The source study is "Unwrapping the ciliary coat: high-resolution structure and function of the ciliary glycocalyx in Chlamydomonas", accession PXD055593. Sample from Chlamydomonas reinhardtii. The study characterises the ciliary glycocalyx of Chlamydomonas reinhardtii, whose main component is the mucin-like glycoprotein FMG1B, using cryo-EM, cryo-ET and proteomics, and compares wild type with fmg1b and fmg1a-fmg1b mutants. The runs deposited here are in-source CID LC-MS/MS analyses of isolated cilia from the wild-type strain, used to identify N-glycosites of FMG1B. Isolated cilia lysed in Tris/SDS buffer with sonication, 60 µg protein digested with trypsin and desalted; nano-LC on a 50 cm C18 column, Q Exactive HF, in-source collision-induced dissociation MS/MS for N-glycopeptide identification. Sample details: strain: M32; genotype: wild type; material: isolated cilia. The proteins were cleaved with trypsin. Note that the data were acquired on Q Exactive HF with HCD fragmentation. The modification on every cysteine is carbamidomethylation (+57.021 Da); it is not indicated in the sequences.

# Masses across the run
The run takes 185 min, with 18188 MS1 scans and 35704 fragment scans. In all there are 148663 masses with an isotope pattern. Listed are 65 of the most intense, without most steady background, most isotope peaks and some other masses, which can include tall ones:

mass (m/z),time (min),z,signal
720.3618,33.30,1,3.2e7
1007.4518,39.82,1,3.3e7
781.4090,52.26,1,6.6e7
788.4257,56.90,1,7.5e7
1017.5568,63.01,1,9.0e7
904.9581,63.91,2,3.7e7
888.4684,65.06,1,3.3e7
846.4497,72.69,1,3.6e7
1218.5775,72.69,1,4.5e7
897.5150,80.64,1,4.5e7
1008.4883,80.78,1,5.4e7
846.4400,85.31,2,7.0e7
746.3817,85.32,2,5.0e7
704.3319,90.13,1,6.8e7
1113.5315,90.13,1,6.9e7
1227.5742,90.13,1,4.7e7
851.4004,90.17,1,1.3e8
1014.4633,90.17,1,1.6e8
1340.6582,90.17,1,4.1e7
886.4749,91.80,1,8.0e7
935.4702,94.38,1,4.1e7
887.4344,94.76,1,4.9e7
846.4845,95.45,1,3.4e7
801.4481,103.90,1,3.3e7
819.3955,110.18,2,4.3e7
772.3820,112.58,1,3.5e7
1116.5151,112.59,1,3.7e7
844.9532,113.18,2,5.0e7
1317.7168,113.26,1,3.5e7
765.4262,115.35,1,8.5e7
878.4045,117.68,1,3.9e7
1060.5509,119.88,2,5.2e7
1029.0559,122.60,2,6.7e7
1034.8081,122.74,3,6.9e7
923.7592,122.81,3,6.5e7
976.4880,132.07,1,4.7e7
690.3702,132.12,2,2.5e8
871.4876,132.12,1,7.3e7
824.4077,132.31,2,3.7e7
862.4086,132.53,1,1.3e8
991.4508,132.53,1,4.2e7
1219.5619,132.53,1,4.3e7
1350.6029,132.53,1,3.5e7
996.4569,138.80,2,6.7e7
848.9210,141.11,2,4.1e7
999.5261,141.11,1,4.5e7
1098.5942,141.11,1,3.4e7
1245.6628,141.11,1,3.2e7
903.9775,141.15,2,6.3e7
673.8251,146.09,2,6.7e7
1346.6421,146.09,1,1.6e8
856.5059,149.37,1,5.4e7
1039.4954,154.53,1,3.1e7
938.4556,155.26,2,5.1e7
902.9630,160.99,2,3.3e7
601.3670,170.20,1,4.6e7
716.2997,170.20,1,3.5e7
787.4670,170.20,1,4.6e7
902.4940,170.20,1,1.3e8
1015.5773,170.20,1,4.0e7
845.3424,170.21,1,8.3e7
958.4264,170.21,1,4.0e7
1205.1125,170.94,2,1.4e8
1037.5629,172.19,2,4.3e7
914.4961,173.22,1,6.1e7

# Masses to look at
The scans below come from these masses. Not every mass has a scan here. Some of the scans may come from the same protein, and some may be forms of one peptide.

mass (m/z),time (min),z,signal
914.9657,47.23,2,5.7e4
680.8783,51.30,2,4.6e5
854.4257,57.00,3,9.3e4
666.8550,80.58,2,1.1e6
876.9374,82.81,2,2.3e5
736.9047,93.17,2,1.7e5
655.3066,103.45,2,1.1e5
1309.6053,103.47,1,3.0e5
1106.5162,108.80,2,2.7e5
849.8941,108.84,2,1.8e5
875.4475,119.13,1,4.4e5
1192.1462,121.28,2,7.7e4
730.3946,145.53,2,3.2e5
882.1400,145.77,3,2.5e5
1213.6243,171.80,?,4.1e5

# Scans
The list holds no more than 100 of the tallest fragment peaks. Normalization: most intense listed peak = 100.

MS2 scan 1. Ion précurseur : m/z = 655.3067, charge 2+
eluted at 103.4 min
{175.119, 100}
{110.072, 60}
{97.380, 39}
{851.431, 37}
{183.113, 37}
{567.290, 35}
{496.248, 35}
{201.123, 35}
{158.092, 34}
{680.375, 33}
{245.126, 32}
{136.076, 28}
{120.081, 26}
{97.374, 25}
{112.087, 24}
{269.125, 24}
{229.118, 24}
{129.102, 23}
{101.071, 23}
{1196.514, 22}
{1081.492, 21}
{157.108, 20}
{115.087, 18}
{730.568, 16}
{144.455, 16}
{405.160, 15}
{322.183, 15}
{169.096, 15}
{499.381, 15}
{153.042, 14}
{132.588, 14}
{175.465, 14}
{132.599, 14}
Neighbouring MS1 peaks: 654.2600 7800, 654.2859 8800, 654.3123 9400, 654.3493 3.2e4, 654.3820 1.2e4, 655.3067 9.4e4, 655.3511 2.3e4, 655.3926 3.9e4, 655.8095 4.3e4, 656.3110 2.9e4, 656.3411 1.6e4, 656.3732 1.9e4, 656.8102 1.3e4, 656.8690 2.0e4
Interpretation: LDDDGNLASFSR - near certain
Ion assignments: {"112.087": "imm. R-NH3", "120.081": "imm. F", "157.108": "y1-H2O", "158.092": "y1-NH3", "175.119": "y1", "201.123": "a2", "229.118": "b2", "245.126": "y2-NH3", "496.248": "y4", "567.290": "y5", "680.375": "y6", "851.431": "y8", "1081.492": "y10", "1196.514": "y11"}

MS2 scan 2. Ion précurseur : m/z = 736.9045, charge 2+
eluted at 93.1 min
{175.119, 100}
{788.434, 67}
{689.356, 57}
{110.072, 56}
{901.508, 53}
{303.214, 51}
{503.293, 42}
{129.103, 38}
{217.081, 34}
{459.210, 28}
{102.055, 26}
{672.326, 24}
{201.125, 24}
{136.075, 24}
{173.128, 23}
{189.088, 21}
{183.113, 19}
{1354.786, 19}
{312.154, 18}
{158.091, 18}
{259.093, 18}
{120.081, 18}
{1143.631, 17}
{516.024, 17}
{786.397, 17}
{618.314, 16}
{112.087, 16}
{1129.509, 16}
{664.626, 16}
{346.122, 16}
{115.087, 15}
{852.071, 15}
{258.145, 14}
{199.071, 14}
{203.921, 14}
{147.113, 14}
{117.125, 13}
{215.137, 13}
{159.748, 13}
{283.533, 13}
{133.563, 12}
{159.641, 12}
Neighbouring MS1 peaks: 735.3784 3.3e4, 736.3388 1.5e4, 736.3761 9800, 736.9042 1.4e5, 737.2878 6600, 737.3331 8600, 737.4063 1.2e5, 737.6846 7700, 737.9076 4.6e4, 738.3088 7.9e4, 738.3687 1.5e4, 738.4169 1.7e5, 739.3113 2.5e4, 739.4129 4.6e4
Interpretation: LSEELLVADAEKR - near certain
Ion assignments: {"102.055": "imm. E", "112.087": "imm. R-NH3", "158.091": "y1-NH3", "173.128": "a2", "175.119": "y1", "183.113": "b2-H2O", "189.088": "int SE-CO", "199.071": "int SE-H2O", "201.125": "b2", "217.081": "int SE", "258.145": "int EK", "259.093": "int EE", "303.214": "y2", "312.154": "b3-H2O", "346.122": "int SEE", "459.210": "b4", "503.293": "y4", "618.314": "y5", "672.326": "y6-NH3", "689.356": "y6", "788.434": "y7", "901.508": "y8", "1143.631": "y10"}

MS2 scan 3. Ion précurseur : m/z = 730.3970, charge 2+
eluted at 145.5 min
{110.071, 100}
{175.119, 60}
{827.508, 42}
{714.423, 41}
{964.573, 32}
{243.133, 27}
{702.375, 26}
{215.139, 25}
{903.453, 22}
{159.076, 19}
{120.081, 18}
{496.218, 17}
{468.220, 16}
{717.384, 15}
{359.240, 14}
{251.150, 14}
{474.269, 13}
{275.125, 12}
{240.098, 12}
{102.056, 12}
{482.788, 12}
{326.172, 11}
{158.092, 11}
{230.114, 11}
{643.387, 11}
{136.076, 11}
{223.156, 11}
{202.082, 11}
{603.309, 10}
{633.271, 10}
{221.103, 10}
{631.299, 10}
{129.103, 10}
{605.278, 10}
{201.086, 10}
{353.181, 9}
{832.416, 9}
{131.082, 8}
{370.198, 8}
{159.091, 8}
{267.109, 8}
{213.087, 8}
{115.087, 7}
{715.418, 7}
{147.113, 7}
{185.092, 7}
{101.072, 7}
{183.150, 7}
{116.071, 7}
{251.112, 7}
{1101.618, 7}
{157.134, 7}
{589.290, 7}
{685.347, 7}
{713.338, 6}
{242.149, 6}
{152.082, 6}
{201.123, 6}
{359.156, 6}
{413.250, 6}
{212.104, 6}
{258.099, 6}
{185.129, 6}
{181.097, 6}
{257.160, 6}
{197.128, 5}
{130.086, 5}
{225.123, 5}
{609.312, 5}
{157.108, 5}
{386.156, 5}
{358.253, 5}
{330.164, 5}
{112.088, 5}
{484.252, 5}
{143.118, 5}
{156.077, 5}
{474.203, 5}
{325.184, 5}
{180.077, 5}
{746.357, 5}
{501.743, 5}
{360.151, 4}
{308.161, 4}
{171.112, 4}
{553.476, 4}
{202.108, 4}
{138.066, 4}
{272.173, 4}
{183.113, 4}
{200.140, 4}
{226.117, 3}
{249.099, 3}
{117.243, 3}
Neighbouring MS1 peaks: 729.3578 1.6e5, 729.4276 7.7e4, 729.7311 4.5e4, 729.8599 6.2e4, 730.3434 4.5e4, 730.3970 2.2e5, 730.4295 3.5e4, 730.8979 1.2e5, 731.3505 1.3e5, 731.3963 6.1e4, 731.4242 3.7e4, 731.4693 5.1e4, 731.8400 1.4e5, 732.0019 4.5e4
Interpretation: SAAEHHLAGAGALVR - near certain
Ion assignments: {"102.056": "imm. E", "110.071": "imm. H", "112.088": "imm. R-NH3", "131.082": "a2", "157.108": "y1-H2O", "157.134": "int LA-CO", "158.092": "y1-NH3", "159.076": "b2", "175.119": "y1", "185.129": "int LA", "201.086": "int AE", "212.104": "b3-H2O", "223.156": "int HL-CO", "230.114": "b3", "242.149": "int LAG", "249.099": "int EH-H2O", "251.150": "int HL", "257.160": "y2-NH3", "267.109": "int EH", "275.125": "int HH", "359.156": "b4", "468.220": "a5", "474.269": "y10-NH3^2+", "482.788": "y10^2+", "496.218": "b5", "501.743": "b11^2+", "605.278": "a6", "633.271": "b6", "643.387": "y7", "714.423": "y8", "746.357": "b7", "827.508": "y9", "964.573": "y10", "1101.618": "y11"}

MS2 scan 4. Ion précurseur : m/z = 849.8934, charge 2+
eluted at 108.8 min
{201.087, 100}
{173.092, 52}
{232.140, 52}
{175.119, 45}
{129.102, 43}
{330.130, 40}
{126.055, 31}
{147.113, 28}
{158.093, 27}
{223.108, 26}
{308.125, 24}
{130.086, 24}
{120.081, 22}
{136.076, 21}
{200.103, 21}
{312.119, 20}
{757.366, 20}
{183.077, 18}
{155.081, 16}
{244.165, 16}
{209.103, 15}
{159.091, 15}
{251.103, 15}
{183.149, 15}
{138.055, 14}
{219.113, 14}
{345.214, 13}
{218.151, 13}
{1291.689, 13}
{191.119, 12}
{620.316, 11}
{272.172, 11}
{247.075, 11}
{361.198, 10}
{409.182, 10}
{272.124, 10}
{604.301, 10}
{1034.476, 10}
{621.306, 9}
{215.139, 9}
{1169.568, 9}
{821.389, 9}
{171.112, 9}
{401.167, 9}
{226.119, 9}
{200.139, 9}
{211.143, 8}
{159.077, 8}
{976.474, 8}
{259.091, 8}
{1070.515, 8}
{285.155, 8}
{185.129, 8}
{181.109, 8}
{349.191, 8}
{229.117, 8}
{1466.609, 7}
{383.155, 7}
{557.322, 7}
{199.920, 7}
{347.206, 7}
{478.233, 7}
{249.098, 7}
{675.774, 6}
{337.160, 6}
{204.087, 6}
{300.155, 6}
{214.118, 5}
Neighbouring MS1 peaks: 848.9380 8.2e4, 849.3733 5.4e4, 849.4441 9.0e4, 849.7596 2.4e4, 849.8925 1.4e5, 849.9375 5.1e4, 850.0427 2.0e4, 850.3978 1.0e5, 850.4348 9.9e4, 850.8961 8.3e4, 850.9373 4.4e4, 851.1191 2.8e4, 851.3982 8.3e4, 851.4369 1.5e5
Interpretation: AEEAEVNAQHAAEMAK - near certain
Ion assignments: {"129.102": "y1-H2O", "130.086": "y1-NH3", "147.113": "y1", "173.092": "a2", "183.077": "b2-H2O", "200.139": "y2-H2O", "201.087": "b2", "218.151": "y2", "272.124": "int AAE", "285.155": "int VNA", "300.155": "int AEV", "312.119": "b3-H2O", "330.130": "b3", "337.160": "int AQH", "349.191": "y3", "383.155": "b4-H2O", "401.167": "b4", "409.182": "int HAAE", "478.233": "y4", "757.366": "y7", "1070.515": "y10", "1169.568": "y11"}

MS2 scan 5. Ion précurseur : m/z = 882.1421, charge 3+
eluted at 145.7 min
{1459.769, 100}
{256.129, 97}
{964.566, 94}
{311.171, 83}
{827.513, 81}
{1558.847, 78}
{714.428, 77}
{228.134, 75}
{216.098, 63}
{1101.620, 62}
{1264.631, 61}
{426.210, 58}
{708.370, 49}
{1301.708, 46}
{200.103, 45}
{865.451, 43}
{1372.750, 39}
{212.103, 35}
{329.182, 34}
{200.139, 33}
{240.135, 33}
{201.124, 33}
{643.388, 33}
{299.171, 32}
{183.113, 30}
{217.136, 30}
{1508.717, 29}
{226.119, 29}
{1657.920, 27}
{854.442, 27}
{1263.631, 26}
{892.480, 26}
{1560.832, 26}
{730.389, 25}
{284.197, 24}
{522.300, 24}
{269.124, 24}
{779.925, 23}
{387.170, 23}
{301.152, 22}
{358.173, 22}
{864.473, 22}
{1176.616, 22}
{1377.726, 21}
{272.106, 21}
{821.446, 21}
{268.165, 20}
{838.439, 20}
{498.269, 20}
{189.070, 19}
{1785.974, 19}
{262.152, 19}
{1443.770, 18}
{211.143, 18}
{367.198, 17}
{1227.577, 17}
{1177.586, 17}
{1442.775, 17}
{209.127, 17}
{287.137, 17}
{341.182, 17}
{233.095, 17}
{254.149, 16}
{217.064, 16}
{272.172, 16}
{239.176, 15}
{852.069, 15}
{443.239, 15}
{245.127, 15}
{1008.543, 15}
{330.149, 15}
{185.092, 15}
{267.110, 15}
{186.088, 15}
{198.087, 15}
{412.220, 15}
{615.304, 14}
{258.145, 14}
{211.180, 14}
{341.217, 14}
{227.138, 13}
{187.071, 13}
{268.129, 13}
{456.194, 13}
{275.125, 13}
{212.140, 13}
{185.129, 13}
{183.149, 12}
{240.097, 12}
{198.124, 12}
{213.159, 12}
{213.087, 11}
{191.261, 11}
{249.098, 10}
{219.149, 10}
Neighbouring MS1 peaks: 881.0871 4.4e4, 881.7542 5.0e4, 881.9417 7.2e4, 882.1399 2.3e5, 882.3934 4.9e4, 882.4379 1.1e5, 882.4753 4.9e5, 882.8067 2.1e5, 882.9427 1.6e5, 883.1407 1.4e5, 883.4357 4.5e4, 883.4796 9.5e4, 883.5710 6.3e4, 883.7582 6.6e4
Relative to scan 3, this peptide measures about 1184.63 Da heavier. Shared peaks include that scan's y7, y8, y9, y10 and y11.
Interpretation: AVLNTMGTAQVVSAAEHHLAGAGALVR - very likely
Ion assignments: {"186.088": "int GAG", "200.103": "int AGA", "240.135": "int VSA-H2O", "258.145": "int VSA", "284.197": "b3", "299.171": "int AQV", "301.152": "int TAQ", "311.171": "int LNT-H2O", "329.182": "int LNT", "341.217": "int GALV", "358.173": "int GTAQ", "643.388": "y7", "714.428": "y8", "730.389": "y15^2+", "779.925": "y16^2+", "827.513": "y9", "964.566": "y10", "1101.620": "y11", "1177.586": "b25-NH3^2+", "1301.708": "y13", "1372.750": "y14", "1442.775": "y15-NH3", "1443.770": "y15-NH3 iso1", "1459.769": "y15", "1558.847": "y16", "1657.920": "y17", "1785.974": "y18"}

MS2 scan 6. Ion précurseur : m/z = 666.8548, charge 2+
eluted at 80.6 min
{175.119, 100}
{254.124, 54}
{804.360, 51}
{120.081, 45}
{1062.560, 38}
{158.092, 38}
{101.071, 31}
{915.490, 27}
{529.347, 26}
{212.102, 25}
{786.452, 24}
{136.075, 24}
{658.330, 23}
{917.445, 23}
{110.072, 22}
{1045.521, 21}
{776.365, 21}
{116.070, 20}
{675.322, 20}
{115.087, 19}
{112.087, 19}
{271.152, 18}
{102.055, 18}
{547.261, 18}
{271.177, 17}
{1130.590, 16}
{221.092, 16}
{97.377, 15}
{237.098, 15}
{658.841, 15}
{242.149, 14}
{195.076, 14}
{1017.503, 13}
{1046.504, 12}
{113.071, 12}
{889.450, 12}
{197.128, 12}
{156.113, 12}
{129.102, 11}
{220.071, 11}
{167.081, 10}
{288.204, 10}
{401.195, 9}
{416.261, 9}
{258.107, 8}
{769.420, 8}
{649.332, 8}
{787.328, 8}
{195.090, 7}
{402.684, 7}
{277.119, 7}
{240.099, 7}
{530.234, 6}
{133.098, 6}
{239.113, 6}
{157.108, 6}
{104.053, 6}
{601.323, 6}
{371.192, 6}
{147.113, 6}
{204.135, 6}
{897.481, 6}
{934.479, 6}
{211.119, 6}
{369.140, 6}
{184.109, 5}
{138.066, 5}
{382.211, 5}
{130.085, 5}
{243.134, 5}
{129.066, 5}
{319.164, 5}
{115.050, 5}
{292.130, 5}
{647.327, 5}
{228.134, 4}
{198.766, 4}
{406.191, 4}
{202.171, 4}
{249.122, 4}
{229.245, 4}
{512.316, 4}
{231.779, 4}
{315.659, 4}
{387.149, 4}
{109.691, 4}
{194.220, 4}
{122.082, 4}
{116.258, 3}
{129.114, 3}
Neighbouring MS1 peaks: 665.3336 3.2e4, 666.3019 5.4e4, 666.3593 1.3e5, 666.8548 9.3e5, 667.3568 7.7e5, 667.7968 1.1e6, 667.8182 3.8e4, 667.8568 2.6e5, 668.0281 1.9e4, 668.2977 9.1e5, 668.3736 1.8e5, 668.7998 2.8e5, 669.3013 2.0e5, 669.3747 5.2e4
Interpretation: NRFEQELQLR - near certain
Ion assignments: {"101.071": "imm. Q", "102.055": "imm. E", "112.087": "imm. R-NH3", "120.081": "imm. F", "129.114": "imm. R", "157.108": "y1-H2O", "158.092": "y1-NH3", "175.119": "y1", "240.099": "int EQ-H2O", "242.149": "int LQ", "243.134": "int EL", "249.122": "int FE-CO", "254.124": "b2-NH3", "258.107": "int EQ", "271.152": "b2", "271.177": "y2-NH3", "277.119": "int FE", "288.204": "y2", "369.140": "int EQE-H2O", "371.192": "int QEL", "387.149": "int EQE", "401.195": "b3-NH3", "402.684": "b6^2+", "416.261": "y3", "512.316": "y4-NH3", "529.347": "y4", "530.234": "b4-NH3", "547.261": "b4", "601.323": "y9-NH3^2+", "647.327": "a5", "675.322": "b5", "769.420": "y6-NH3", "776.365": "a6", "786.452": "y6", "787.328": "b6-NH3", "804.360": "b6", "889.450": "a7", "897.481": "y7-H2O", "915.490": "y7", "917.445": "b7", "1045.521": "b8", "1062.560": "y8"}

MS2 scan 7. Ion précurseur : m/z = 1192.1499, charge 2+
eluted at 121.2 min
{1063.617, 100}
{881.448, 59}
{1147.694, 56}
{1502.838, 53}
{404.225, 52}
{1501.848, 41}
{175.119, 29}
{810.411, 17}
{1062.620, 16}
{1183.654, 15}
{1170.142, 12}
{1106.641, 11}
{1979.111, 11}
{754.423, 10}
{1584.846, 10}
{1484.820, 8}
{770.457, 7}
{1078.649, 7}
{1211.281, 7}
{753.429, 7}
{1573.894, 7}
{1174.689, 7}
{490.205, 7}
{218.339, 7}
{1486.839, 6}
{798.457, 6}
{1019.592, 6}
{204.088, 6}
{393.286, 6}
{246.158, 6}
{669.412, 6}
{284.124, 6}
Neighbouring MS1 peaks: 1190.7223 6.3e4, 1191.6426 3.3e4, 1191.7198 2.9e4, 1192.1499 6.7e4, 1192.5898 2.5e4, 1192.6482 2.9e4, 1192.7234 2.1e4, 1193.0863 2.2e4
Interpretation: RLGAELGTPPLLPADAPPPDSAAR isolated at M+1 - very likely
Ion assignments: {"175.119": "y1", "246.158": "y2", "284.124": "int PAD", "404.225": "y4", "770.457": "a8", "798.457": "b8", "810.411": "y8", "881.448": "y9", "1484.820": "b15-NH3", "1501.848": "b15", "1584.846": "y16"}

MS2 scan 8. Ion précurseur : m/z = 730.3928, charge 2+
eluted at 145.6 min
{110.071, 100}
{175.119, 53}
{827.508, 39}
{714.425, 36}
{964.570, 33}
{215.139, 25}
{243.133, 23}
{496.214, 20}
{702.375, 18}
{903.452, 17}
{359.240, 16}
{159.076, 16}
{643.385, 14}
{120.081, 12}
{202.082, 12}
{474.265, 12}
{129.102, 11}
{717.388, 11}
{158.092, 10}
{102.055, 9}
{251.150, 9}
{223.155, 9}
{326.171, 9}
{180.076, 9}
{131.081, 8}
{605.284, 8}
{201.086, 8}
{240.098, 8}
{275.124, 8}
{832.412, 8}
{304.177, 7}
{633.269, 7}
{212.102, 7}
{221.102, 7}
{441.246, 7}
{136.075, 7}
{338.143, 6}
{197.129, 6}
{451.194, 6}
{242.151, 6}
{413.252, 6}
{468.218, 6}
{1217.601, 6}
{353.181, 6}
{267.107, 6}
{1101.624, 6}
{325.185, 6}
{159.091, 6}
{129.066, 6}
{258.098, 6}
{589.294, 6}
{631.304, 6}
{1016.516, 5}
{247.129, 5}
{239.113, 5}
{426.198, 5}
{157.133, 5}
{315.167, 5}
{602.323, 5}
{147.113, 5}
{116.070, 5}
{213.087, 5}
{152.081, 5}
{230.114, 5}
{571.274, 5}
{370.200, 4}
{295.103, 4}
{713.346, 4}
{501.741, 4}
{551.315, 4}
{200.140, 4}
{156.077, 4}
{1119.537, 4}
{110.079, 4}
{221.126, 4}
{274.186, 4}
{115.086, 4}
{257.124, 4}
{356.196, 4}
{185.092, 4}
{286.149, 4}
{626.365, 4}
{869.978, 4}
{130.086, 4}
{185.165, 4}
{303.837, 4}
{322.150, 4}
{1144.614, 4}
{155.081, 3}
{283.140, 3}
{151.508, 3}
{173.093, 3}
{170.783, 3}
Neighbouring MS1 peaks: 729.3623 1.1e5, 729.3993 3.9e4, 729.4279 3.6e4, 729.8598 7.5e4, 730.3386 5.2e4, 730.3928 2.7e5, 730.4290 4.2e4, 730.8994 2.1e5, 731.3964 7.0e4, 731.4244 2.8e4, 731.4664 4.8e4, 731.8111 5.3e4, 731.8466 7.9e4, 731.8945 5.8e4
Same precursor as scan 3 and at about the same time. Recurring here: that scan's b6, b11^2+, y1, y7, y8, y9, y10 and y11.
Interpretation: SAAEHHLAGAGALVR - near certain
Ion assignments: {"102.055": "imm. E", "110.071": "imm. H", "129.066": "int AG", "131.081": "a2", "158.092": "y1-NH3", "159.076": "b2", "173.093": "int AE-CO", "175.119": "y1", "201.086": "int AE", "212.102": "b3-H2O", "223.155": "int HL-CO", "230.114": "b3", "239.113": "int EH-CO", "242.151": "int LAG", "247.129": "int HH-CO", "251.150": "int HL", "257.124": "int AGAG", "267.107": "int EH", "274.186": "y2", "275.124": "int HH", "338.143": "int AEH", "468.218": "a5", "496.214": "b5", "501.741": "b11^2+", "551.315": "y11^2+", "626.365": "y7-NH3", "633.269": "b6", "643.385": "y7", "714.425": "y8", "827.508": "y9", "964.570": "y10", "1101.624": "y11"}

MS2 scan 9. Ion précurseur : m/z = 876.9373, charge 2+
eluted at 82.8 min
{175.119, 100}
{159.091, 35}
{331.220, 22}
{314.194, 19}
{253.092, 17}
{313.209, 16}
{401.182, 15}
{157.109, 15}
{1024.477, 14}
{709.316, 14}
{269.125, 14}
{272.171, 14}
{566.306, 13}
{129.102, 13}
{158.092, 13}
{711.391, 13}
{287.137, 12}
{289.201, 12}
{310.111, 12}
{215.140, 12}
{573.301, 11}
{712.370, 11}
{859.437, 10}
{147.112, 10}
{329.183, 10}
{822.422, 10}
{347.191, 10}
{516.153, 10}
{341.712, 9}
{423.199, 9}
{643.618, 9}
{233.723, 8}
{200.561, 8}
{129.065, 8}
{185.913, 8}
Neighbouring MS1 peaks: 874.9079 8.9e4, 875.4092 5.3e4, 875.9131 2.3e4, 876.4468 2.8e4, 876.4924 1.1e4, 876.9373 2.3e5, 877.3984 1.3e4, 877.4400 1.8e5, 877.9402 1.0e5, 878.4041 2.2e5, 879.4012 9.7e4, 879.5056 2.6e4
Interpretation: ASQLGHDLSDSPVDRR - very likely
Ion assignments: {"157.109": "y1-H2O", "158.092": "y1-NH3", "175.119": "y1", "253.092": "int HD", "269.125": "b3-H2O", "287.137": "b3", "313.209": "y2-H2O", "314.194": "y2-NH3", "329.183": "int SQL", "331.220": "y2", "423.199": "int LGHD", "709.316": "b7", "711.391": "y6-H2O", "712.370": "y6-NH3", "822.422": "b8", "1024.477": "b10"}

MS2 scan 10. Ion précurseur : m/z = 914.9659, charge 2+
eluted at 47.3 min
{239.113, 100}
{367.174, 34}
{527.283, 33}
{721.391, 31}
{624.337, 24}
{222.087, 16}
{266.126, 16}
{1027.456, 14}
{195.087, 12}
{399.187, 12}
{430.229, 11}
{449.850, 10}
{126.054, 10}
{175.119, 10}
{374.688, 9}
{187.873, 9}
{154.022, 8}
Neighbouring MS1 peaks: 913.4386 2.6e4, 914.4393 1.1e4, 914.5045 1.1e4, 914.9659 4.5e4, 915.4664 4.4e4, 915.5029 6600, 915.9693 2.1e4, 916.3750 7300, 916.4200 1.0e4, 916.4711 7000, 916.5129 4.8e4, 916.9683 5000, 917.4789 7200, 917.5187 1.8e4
Interpretation: THQPTVASQASPPPPDAK - very likely
Ion assignments: {"239.113": "b2", "266.126": "int HQ", "367.174": "b3", "430.229": "y4", "527.283": "y5", "624.337": "y6", "721.391": "y7"}

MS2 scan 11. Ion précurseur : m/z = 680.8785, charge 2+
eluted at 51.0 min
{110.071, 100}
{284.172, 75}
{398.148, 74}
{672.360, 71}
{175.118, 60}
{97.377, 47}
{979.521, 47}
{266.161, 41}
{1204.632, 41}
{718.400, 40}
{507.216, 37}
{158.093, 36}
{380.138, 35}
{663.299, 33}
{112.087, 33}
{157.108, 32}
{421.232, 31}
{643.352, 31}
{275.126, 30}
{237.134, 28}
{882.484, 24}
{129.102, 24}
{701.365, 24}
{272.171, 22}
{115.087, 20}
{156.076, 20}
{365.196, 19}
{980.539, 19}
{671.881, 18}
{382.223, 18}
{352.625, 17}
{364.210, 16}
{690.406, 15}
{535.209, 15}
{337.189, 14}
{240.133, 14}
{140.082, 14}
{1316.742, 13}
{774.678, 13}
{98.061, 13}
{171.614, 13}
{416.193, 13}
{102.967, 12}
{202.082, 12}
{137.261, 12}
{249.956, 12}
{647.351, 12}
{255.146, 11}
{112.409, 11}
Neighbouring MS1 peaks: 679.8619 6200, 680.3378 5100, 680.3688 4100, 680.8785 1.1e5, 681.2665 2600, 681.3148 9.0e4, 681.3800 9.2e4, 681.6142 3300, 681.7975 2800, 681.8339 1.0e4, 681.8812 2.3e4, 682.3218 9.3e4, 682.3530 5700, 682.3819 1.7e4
Interpretation: RPQPPAAPLNSGR - near certain
Ion assignments: {"112.087": "imm. R-NH3", "157.108": "y1-H2O", "158.093": "y1-NH3", "175.118": "y1", "237.134": "b2-NH3", "240.133": "int PAA", "364.210": "b3-H2O", "365.196": "b3-NH3", "382.223": "b3", "416.193": "y4-NH3", "643.352": "y6", "647.351": "b6", "671.881": "precursor-H2O^2+", "672.360": "precursor-NH3^2+", "690.406": "a7", "701.365": "b7-NH3", "718.400": "b7", "882.484": "y9", "979.521": "y10", "1204.632": "y12"}

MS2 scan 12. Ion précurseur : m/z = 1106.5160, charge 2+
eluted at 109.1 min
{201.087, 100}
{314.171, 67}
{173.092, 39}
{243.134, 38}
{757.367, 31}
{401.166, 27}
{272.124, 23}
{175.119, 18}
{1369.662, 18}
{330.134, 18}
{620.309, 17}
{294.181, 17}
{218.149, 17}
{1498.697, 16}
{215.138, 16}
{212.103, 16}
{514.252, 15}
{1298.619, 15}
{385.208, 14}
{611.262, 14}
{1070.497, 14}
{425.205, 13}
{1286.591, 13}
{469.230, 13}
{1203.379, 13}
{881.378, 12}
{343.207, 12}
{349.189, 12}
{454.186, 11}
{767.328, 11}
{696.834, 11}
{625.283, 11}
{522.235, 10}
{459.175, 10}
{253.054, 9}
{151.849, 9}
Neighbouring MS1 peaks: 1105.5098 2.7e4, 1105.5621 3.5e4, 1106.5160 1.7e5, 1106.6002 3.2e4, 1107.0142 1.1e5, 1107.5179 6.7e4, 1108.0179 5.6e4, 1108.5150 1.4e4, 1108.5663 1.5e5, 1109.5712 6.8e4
Relative to scan 4, this peptide measures about 513.25 Da heavier. The peaks in common include that scan's b2, y2, y3, y7 and y10.
Interpretation: AELEAAEEAEVNAQHAAEMAK - near certain
Ion assignments: {"173.092": "a2", "201.087": "b2", "215.138": "int EL-CO", "218.149": "y2", "243.134": "int EL", "272.124": "int EAA", "314.171": "b3", "349.189": "y3", "385.208": "int LEAA", "401.166": "int EAAE", "425.205": "b4-H2O", "459.175": "int EEAE", "514.252": "b5", "620.309": "y6", "757.367": "y7", "1070.497": "y10", "1298.619": "y12", "1369.662": "y13", "1498.697": "y14"}

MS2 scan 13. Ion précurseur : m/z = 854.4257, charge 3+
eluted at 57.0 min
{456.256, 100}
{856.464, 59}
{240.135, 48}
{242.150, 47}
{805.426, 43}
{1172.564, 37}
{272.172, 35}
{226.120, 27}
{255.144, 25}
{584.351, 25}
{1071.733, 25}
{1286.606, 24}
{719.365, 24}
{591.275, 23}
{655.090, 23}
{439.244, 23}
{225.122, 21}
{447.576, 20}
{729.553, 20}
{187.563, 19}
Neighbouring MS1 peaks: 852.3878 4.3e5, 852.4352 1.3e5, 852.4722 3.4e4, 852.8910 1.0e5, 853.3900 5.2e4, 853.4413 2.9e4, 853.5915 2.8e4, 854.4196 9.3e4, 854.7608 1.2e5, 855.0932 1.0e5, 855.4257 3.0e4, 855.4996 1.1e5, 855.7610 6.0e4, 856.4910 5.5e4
Interpretation: IQKEELQYGVSNSNDGTNKPSPR - very likely
Ion assignments: {"225.122": "b2-NH3", "242.150": "b2", "255.144": "y2-NH3", "272.172": "y2", "456.256": "y4", "584.351": "y5", "856.464": "y8", "1172.564": "y11", "1286.606": "y12"}

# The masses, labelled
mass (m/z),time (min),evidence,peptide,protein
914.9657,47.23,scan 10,THQPTVASQASPPPPDAK,Uncharacterized protein (A0A2K3DDV8)
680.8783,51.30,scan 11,RPQPPAAPLNSGR,Uncharacterized protein (A0A2K3DDV8)
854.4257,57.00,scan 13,IQKEELQYGVSNSNDGTNKPSPR,Uncharacterized protein (A0A2K3D882)
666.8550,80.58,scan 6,NRFEQELQLR,Uncharacterized protein (A0A2K3DDV8)
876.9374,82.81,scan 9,ASQLGHDLSDSPVDRR,Uncharacterized protein (A0A2K3DDV8)
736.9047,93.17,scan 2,LSEELLVADAEKR,Uncharacterized protein (A0A2K3DDV8)
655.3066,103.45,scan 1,LDDDGNLASFSR,Uncharacterized protein (A0A2K3DDV8)
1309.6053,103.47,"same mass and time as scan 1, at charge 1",LDDDGNLASFSR,Uncharacterized protein (A0A2K3DDV8)
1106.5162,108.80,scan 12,AELEAAEEAEVNAQHAAEMAK,Uncharacterized protein (A0A2K3DDV8)
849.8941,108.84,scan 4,AEEAEVNAQHAAEMAK,Uncharacterized protein (A0A2K3DDV8)
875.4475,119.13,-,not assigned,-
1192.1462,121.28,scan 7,RLGAELGTPPLLPADAPPPDSAAR isolated at M+1,Uncharacterized protein (A0A2K3DDV8)
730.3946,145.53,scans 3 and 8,SAAEHHLAGAGALVR,Uncharacterized protein (A0A2K3D882)
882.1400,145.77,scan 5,AVLNTMGTAQVVSAAEHHLAGAGALVR,Uncharacterized protein (A0A2K3D882)
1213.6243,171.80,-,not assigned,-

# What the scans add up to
- Scans 1, 2, 4, 6, 7, 9, 10, 11 and 12: 9 peptides of Uncharacterized protein (CHLRE_09g387912v5, A0A2K3DDV8). These scans cover residues 123-132, 275-286, 361-384, 399-411, 414-429, 448-460, 513-530 and 1466-1486 of its 1492 residues.
- Scans 3, 5, 8 and 13: 3 peptides of Uncharacterized protein (CHLRE_11g468850v5, A0A2K3D882). These scans cover residues 14-36 and 40-66 of its 150 residues.